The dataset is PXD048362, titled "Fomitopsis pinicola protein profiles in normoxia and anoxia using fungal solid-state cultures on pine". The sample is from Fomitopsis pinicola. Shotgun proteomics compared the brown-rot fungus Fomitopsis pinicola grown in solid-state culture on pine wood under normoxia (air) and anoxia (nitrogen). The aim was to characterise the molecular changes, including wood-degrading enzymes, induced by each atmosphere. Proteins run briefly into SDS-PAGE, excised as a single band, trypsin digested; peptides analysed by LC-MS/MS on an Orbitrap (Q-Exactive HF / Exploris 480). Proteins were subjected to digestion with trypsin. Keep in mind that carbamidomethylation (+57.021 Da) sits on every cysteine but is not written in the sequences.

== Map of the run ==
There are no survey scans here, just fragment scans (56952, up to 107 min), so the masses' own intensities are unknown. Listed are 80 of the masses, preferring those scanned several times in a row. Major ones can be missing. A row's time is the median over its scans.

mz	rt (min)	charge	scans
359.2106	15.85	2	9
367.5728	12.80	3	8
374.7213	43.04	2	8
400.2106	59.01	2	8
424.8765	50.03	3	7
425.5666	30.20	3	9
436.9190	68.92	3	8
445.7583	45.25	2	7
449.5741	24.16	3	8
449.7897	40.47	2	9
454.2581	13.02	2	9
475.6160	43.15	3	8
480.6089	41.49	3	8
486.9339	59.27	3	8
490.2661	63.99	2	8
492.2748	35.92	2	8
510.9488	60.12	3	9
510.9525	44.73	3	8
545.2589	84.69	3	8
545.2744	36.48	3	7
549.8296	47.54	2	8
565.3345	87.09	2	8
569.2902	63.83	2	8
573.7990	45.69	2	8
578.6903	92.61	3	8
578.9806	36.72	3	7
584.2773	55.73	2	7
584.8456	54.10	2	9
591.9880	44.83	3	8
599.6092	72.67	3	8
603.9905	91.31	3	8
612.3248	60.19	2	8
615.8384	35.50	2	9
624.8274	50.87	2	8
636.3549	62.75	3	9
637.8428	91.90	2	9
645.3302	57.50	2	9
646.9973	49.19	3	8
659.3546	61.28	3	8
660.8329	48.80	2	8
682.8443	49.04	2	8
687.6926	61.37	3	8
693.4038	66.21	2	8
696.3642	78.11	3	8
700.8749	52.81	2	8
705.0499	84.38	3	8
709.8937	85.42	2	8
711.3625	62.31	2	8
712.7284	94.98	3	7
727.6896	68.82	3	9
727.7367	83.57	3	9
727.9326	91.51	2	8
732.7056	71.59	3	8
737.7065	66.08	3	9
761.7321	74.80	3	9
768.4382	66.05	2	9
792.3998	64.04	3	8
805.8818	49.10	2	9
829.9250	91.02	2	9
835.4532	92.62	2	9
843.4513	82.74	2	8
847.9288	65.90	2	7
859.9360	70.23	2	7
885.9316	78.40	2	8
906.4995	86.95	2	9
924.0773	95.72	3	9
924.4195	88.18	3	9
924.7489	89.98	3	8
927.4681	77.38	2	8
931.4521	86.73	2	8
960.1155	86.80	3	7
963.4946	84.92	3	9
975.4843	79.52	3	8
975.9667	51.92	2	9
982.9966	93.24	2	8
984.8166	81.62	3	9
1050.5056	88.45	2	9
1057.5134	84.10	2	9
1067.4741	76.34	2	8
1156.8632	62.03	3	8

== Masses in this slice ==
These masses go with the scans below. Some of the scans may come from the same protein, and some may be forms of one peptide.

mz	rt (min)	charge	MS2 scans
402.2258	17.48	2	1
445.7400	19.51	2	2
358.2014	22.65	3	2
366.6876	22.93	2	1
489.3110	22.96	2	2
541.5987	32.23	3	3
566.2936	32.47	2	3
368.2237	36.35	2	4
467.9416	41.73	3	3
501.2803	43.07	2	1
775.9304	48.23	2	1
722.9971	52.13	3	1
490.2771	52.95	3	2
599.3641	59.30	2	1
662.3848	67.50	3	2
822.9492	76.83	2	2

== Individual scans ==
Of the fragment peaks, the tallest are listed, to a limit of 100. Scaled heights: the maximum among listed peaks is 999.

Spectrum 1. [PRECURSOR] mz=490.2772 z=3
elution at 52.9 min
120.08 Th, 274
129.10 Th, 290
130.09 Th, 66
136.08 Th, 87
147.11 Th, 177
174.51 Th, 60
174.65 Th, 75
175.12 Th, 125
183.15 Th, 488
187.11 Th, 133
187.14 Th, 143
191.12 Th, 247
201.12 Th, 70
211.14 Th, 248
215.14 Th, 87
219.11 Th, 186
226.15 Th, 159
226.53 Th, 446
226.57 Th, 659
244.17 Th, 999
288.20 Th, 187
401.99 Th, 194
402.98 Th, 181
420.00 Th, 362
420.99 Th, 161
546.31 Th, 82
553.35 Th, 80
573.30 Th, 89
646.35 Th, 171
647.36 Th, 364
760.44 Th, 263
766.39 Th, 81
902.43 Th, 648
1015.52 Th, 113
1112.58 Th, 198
Likeliest peptide: IPIPVRDFTADPK, very likely, 90%
Source protein: Eukaryotic translation initiation factor 2 subunit gamma (FOMPIDRAFT_1148110, S8FKM2, Fomitopsis schrenkii)
What each peak is: imm(F) 120.08 | y1-H2O 129.10 | y1-NH3 130.09 | y1 147.11 | a2 183.15 | b2 211.14 | y2-H2O 226.15 | y2 244.17 | y10++ 573.30

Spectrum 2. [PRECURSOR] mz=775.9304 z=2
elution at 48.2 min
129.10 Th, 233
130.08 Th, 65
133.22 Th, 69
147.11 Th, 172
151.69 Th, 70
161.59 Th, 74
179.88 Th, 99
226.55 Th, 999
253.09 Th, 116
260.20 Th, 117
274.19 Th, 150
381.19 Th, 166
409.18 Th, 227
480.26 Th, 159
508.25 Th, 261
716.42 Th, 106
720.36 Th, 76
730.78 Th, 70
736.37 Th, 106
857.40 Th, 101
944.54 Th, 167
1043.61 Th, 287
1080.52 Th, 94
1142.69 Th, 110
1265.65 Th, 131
Likeliest peptide: GVDHVVEVGGAGTILK, very likely, 90%
Source protein: NAD-binding protein (FOMPIDRAFT_160885, S8DT83, Fomitopsis schrenkii)
What each peak is: a2 129.10 | y1-NH3 130.08 | y1 147.11 | internal DH 253.09 | y2 260.20 | a4 381.19 | b4 409.18 | a5 480.26 | b5 508.25 | y8 716.42 | b7 736.37 | y10 944.54 | y11 1043.61 | y12 1142.69

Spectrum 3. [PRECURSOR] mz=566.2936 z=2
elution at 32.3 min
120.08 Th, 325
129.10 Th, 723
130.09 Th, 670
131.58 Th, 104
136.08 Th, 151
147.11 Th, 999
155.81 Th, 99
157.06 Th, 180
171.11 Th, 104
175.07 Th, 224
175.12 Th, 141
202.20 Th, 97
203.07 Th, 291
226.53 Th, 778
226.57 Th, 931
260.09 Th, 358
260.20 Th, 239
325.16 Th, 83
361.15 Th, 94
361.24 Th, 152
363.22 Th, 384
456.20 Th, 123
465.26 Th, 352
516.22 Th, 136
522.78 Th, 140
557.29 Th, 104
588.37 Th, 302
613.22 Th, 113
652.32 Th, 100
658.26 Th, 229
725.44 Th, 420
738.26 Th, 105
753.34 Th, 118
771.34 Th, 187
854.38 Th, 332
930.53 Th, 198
Likeliest peptide: SDGFHNLTLK, near certain, 99%
Source protein: NAD-binding protein (FOMPIDRAFT_160885, S8DT83, Fomitopsis schrenkii)
What each peak is: imm(F) 120.08 | y1-H2O 129.10 | y1-NH3 130.09 | y1 147.11 | a2 175.07 | b2 203.07 | b3 260.09 | y2 260.20 | y3 361.24 | y6++ 363.22 | internal GFHN 456.20 | y8++ 465.26 | y9++ 522.78 | parent-H2O++ 557.29 | y5 588.37 | b6 658.26 | y6 725.44 | b7-H2O 753.34 | b7 771.34 | b8-H2O 854.38

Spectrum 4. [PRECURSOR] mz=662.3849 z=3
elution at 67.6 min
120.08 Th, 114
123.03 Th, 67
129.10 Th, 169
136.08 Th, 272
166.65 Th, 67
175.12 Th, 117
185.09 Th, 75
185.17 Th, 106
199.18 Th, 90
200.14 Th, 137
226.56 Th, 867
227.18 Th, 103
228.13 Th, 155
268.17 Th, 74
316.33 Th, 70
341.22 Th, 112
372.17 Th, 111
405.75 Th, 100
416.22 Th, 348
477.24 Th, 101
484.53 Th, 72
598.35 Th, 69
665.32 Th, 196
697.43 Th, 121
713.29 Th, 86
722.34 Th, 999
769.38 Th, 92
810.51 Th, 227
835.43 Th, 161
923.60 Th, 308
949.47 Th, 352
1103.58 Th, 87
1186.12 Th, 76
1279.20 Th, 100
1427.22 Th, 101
Likeliest peptide: LVKNELLLINIGSTSTGGR, near certain, 99%
Source protein: Eukaryotic translation initiation factor 2 subunit gamma (FOMPIDRAFT_1148110, S8FKM2, Fomitopsis schrenkii)
What each peak is: y1 175.12 | a2 185.17 | internal LL-CO 199.18 | internal IN-CO 200.14 | internal LL 227.18 | internal IN 228.13 | internal LIN 341.22 | b7++ 405.75 | y5 477.24 | y7 665.32 | b6 697.43 | y8 722.34 | b7 810.51 | y9 835.43 | b8 923.60 | y10 949.47

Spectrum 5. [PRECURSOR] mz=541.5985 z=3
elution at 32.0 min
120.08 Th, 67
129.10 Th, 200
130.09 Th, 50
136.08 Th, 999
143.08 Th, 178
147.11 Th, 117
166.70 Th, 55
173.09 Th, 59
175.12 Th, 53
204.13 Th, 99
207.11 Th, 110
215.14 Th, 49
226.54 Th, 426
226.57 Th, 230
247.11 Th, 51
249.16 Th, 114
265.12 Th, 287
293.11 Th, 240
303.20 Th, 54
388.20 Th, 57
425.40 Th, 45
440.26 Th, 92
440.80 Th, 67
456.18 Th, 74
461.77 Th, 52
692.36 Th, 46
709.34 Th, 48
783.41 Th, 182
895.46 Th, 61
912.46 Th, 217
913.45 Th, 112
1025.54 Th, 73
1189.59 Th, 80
Likeliest peptide: AAYEYLESQQHVGK, near certain, 99%
Source protein: NAD-binding protein (FOMPIDRAFT_160885, S8DT83, Fomitopsis schrenkii)
What each peak is: y1-H2O 129.10 | y1-NH3 130.09 | imm(Y) 136.08 | b2 143.08 | y1 147.11 | y2 204.13 | internal YE-CO 265.12 | internal YE 293.11 | y3 303.20 | y4 440.26 | internal YEY 456.18 | y7 783.41 | y8 912.46 | y9 1025.54

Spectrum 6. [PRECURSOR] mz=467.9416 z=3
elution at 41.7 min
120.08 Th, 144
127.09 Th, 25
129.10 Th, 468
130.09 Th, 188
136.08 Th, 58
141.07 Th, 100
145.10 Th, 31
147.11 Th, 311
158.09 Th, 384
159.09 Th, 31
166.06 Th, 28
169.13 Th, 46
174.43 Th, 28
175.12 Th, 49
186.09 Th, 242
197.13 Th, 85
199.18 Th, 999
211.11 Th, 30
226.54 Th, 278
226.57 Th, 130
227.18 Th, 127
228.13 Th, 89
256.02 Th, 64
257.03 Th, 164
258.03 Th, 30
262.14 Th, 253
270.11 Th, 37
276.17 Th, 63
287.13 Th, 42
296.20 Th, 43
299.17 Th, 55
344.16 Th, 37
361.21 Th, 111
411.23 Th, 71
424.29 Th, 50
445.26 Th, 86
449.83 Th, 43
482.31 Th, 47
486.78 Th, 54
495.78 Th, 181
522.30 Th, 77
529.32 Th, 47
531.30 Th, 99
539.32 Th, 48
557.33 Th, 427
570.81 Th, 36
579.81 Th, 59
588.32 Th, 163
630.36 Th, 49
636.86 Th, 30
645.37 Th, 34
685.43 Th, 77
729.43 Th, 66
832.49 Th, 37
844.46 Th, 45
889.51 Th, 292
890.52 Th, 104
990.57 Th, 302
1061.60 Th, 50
Likeliest peptide: LINATGFKPVVDK, near certain, 99%
Source protein: NAD-binding protein (FOMPIDRAFT_160885, S8DT83, Fomitopsis schrenkii)
What each peak is: imm(F) 120.08 | y1-H2O 129.10 | y1-NH3 130.09 | y1 147.11 | internal NA-CO 158.09 | internal PV-CO 169.13 | internal NA 186.09 | internal PV 197.13 | a2 199.18 | b2 227.18 | internal IN 228.13 | y2 262.14 | internal FK 276.17 | internal NAT 287.13 | internal PVV 296.20 | internal INA 299.17 | internal NATG 344.16 | y3 361.21 | internal PVVD 411.23 | internal KPVV 424.29 | y8++ 445.26 | y9-H2O++ 486.78 | y9++ 495.78 | y10-H2O++ 522.30 | y10++ 531.30 | y5-H2O 539.32 | y5 557.33 | y11-NH3++ 579.81 | y11++ 588.32 | y6 685.43 | y7 832.49 | y8 889.51 | y9 990.57 | y10 1061.60

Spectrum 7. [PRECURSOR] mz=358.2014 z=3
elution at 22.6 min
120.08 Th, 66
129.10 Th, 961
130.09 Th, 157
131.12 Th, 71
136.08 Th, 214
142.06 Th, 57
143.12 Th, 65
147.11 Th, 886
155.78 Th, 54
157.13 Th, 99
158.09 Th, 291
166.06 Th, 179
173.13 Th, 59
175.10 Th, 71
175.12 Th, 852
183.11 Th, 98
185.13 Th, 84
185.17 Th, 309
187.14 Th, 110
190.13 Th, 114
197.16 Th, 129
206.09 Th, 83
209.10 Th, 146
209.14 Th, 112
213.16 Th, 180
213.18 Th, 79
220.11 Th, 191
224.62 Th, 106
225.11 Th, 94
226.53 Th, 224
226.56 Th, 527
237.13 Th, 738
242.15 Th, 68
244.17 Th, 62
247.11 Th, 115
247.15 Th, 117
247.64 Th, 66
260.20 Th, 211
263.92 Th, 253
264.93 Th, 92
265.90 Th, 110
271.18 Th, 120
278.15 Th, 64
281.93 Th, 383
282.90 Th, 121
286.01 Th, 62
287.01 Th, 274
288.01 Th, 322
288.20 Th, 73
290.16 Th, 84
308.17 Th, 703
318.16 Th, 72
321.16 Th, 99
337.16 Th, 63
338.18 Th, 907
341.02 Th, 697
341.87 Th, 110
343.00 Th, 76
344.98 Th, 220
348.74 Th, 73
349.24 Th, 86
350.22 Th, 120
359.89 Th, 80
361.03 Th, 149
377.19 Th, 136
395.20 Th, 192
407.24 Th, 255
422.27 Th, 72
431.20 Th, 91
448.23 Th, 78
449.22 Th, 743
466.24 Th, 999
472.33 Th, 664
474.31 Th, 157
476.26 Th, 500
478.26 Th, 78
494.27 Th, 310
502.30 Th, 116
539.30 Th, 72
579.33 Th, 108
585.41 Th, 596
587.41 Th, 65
Likeliest peptide: VHAVSLQYR, near certain, 99%
Source protein: NAD-binding protein (FOMPIDRAFT_160885, S8DT83, Fomitopsis schrenkii)
What each peak is: imm(Y) 136.08 | y1-NH3 158.09 | y1 175.12 | a2 209.14 | y3-NH3++ 225.11 | b2 237.13 | b5++ 247.64 | b3 308.17 | y2-NH3 321.16 | y2 338.18 | internal HAVS 395.20 | b4 407.24 | y3-H2O 448.23 | y3-NH3 449.22 | y3 466.24 | b5-H2O 476.26 | y8-H2O++ 478.26 | b5 494.27 | y4 579.33

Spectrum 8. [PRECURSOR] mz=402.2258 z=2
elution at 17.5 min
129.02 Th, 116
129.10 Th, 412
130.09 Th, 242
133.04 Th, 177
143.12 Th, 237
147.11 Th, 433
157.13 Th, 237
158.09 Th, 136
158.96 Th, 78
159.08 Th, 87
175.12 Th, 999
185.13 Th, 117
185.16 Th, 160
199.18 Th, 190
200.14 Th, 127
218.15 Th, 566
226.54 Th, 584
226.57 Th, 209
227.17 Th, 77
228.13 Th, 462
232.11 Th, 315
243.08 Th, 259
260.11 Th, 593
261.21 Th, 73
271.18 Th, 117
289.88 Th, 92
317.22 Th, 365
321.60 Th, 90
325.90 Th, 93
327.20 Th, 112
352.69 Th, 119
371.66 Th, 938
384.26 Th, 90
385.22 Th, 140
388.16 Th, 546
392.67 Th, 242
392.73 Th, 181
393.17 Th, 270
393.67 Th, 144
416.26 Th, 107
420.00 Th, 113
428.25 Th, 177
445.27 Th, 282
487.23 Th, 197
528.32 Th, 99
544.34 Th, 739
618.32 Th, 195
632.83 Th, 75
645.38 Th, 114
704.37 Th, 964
Likeliest peptide: VCVQVAK, near certain, 99%
Source protein: NAD-binding protein (FOMPIDRAFT_160885, S8DT83, Fomitopsis schrenkii)
What each peak is: y1-H2O 129.10 | y1-NH3 130.09 | imm(C(cam)) 133.04 | y1 147.11 | y2-H2O 200.14 | y2 218.15 | a2 232.11 | b2 260.11 | y3 317.22 | internal VQV 327.20 | y6++ 352.69 | internal CVQ 388.16 | y4-NH3 428.25 | y4 445.27 | b4 487.23 | y5 544.34 | y6 704.37

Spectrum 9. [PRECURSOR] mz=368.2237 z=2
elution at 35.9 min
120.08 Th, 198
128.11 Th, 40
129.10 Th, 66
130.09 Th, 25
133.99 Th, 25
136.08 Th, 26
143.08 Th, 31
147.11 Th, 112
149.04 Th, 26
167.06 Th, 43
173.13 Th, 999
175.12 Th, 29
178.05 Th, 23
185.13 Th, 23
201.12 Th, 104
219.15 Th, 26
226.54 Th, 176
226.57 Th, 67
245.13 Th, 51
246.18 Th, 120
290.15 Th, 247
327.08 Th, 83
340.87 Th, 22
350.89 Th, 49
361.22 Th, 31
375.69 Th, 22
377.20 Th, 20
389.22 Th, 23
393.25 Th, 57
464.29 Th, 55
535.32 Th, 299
Likeliest peptide: SIAAFVK, near certain, 99%
Source protein: Eukaryotic translation initiation factor 2 subunit gamma (FOMPIDRAFT_1148110, S8FKM2, Fomitopsis schrenkii)
What each peak is: imm(F) 120.08 | y1-H2O 129.10 | y1-NH3 130.09 | internal AA 143.08 | y1 147.11 | a2 173.13 | internal IA 185.13 | b2 201.12 | y2 246.18 | internal AAF 290.15 | internal AAFV 389.22 | y3 393.25 | y4 464.29 | y5 535.32

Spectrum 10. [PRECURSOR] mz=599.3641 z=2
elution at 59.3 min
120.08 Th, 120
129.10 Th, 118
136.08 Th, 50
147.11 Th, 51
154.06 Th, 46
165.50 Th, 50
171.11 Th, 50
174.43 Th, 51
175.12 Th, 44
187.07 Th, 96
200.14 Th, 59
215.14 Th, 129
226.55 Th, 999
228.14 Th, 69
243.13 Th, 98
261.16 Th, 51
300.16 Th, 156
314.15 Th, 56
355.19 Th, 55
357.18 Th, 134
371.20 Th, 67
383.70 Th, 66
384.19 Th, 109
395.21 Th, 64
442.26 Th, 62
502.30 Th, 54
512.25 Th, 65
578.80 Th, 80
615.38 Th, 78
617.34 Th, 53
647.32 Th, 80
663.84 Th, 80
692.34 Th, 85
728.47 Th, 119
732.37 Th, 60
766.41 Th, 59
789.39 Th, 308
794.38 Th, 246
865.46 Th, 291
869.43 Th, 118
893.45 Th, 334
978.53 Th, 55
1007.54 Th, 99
Likeliest peptide: LENIIILQNK, very likely, 90%
Source protein: Eukaryotic translation initiation factor 2 subunit gamma (FOMPIDRAFT_1148110, S8FKM2, Fomitopsis schrenkii)
What each peak is: y1-H2O 129.10 | y1 147.11 | a2 215.14 | b2 243.13 | y2 261.16 | b3 357.18 | y4 502.30 | y5 615.38 | y6 728.47

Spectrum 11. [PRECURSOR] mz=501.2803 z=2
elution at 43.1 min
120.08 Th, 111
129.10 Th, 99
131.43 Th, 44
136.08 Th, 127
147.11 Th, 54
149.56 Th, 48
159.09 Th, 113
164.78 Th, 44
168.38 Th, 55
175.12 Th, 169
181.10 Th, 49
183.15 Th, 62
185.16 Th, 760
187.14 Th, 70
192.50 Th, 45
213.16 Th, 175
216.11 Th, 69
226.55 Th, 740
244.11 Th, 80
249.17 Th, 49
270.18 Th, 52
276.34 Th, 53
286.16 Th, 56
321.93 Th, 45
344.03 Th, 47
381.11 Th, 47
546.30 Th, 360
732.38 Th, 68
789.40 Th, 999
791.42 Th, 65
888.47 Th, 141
Likeliest peptide: LVGWGSVQR, near certain, 99%
Source protein: Eukaryotic translation initiation factor 2 subunit gamma (FOMPIDRAFT_1148110, S8FKM2, Fomitopsis schrenkii)
What each peak is: imm(W) 159.09 | y1 175.12 | a2 185.16 | b2 213.16 | internal GW-CO 216.11 | internal GW 244.11 | b3 270.18 | y5 546.30 | y6 732.38 | y7 789.40 | y8 888.47

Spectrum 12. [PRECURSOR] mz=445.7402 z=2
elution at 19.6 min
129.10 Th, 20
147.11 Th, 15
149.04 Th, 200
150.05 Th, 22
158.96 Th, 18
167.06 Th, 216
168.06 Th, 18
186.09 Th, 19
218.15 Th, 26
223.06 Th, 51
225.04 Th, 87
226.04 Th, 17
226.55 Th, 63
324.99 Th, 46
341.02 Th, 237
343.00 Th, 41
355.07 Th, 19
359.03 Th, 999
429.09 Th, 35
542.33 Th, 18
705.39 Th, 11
Likeliest peptide: GQYPLGQK, very likely, 90%
Source protein: NAD-binding protein (FOMPIDRAFT_160885, S8DT83, Fomitopsis schrenkii)
What each peak is: y1-H2O 129.10 | y1 147.11 | b2 186.09 | y5 542.33 | y6 705.39

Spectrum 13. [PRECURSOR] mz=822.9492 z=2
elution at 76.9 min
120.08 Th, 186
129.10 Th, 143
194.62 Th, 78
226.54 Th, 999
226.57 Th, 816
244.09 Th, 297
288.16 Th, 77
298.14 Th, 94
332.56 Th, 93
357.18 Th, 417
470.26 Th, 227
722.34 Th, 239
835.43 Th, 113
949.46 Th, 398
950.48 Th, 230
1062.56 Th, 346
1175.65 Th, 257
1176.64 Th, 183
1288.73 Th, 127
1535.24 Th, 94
Compared with scan 4, this peptide measures about 340.25 Da lighter. Recurring here: that scan's y8 and y9. Shifted by that mass: scan 4's b6 to 357.18 (b3 here), b7 to 470.26 (b4 here).
Likeliest peptide: NELLLINIGSTSTGGR, very likely, 90%
Source protein: Eukaryotic translation initiation factor 2 subunit gamma (FOMPIDRAFT_1148110, S8FKM2, Fomitopsis schrenkii)
What each peak is: b2 244.09 | b3 357.18 | b4 470.26 | y8 722.34 | y9 835.43 | y11 1062.56 | y12 1175.65 | y13 1288.73

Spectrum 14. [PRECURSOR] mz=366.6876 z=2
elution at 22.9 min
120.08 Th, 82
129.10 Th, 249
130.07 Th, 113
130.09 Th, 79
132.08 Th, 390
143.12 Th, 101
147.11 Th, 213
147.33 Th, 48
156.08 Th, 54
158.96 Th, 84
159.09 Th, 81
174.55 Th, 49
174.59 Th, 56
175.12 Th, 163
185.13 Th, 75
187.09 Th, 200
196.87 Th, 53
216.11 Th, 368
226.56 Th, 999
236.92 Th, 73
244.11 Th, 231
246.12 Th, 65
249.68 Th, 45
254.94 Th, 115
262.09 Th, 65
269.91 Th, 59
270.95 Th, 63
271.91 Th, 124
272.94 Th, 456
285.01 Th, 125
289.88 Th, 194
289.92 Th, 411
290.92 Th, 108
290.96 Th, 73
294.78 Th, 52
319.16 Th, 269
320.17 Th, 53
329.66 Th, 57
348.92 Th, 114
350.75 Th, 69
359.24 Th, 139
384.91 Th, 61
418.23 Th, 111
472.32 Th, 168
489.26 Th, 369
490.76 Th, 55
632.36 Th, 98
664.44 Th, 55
Likeliest peptide: GWAVGDK, very likely, 95%
Source protein: NAD-binding protein (FOMPIDRAFT_160885, S8DT83, Fomitopsis schrenkii)
What each peak is: y1-H2O 129.10 | y1-NH3 130.09 | y1 147.11 | imm(W) 159.09 | a2 216.11 | b2 244.11 | y3 319.16 | y6-NH3++ 329.66 | y4 418.23 | y5 489.26

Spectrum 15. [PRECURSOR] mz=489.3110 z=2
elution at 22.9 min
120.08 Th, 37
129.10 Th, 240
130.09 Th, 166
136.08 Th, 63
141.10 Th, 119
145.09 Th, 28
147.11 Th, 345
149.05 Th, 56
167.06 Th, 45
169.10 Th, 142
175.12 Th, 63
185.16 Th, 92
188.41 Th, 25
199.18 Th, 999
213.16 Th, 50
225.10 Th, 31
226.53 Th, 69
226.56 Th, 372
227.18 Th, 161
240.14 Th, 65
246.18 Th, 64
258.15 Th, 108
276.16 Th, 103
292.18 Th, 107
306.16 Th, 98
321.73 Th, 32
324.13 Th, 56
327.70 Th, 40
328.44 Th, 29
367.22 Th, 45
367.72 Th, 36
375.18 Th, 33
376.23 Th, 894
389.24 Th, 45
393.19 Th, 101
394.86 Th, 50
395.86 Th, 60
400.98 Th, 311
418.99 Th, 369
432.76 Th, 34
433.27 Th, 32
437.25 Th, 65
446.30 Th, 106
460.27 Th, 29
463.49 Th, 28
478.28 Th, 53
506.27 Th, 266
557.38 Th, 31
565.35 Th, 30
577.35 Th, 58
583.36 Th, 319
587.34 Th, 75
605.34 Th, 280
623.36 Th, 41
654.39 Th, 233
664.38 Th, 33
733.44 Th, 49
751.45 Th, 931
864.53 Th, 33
Likeliest peptide: ILPAHSLVK, near certain, 99%
Source protein: NAD-binding protein (FOMPIDRAFT_160885, S8DT83, Fomitopsis schrenkii)
What each peak is: y1-H2O 129.10 | y1-NH3 130.09 | internal PA-CO 141.10 | y1 147.11 | internal PA 169.10 | internal LV-CO 185.16 | a2 199.18 | internal LV 213.16 | internal HS 225.10 | b2 227.18 | y2 246.18 | y5++ 292.18 | internal PAH 306.16 | y6++ 327.70 | y7-H2O++ 367.22 | y7-NH3++ 367.72 | y7++ 376.23 | internal PAHS 393.19 | y8++ 432.76 | internal HSLV 437.25 | y4 446.30 | internal PAHSL 506.27 | y5-H2O 565.35 | y5 583.36 | internal PAHSLV 605.34 | y6 654.39 | y7-H2O 733.44 | y7 751.45 | y8 864.53

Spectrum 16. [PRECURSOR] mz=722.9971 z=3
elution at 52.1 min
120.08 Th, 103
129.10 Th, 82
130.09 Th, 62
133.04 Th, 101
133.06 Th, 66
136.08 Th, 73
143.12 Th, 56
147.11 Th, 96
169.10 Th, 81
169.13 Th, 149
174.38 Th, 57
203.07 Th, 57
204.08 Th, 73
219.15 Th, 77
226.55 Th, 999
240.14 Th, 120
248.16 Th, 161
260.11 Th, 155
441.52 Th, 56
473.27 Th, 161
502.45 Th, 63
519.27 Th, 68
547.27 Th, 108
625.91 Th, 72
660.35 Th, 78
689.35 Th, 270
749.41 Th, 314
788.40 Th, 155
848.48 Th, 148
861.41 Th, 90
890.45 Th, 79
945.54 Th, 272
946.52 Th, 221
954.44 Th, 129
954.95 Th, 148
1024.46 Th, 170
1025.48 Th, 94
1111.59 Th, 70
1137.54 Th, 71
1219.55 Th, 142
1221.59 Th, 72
Likeliest peptide: VCANFSVDHIYGDPTNETK, very likely, 90%
Source protein: NAD-binding protein (FOMPIDRAFT_160885, S8DT83, Fomitopsis schrenkii)
What each peak is: imm(F) 120.08 | y1-H2O 129.10 | y1-NH3 130.09 | imm(C(cam)) 133.04 | imm(Y) 136.08 | y1 147.11 | y2 248.16 | b2 260.11 | y6 689.35 | y17++ 954.44 | y9 1024.46 | y10 1137.54

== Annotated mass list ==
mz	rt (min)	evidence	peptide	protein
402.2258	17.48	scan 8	VCVQVAK	NAD-binding protein (S8DT83)
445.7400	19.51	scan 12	GQYPLGQK	NAD-binding protein (S8DT83)
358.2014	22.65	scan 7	VHAVSLQYR	NAD-binding protein (S8DT83)
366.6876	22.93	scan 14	GWAVGDK	NAD-binding protein (S8DT83)
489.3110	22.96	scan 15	ILPAHSLVK	NAD-binding protein (S8DT83)
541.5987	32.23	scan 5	AAYEYLESQQHVGK	NAD-binding protein (S8DT83)
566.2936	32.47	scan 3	SDGFHNLTLK	NAD-binding protein (S8DT83)
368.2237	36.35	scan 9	SIAAFVK	Eukaryotic translation initiation factor 2 subunit gamma (S8FKM2)
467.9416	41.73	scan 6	LINATGFKPVVDK	NAD-binding protein (S8DT83)
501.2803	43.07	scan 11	LVGWGSVQR	Eukaryotic translation initiation factor 2 subunit gamma (S8FKM2)
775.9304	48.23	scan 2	GVDHVVEVGGAGTILK	NAD-binding protein (S8DT83)
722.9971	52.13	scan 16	VCANFSVDHIYGDPTNETK	NAD-binding protein (S8DT83)
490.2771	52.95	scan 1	IPIPVRDFTADPK	Eukaryotic translation initiation factor 2 subunit gamma (S8FKM2)
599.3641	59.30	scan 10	LENIIILQNK	Eukaryotic translation initiation factor 2 subunit gamma (S8FKM2)
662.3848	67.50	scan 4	LVKNELLLINIGSTSTGGR	Eukaryotic translation initiation factor 2 subunit gamma (S8FKM2)
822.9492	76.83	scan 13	NELLLINIGSTSTGGR	Eukaryotic translation initiation factor 2 subunit gamma (S8FKM2)

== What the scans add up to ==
- Scans 1, 4, 9, 10, 11 and 13: 6 peptides of Eukaryotic translation initiation factor 2 subunit gamma (FOMPIDRAFT_1148110, S8FKM2, Fomitopsis schrenkii). These scans cover residues 190-199, 214-220, 251-263, 405-423 and 460-468 of its 475 residues.
- Scans 2, 3, 5, 6, 7, 8, 12, 14, 15 and 16: 10 peptides of NAD-binding protein (FOMPIDRAFT_160885, S8DT83, Fomitopsis schrenkii). These scans cover residues 15-24, 40-48, 55-62, 84-109, 126-134, 235-250, 304-316 and 325-345 of its 346 residues.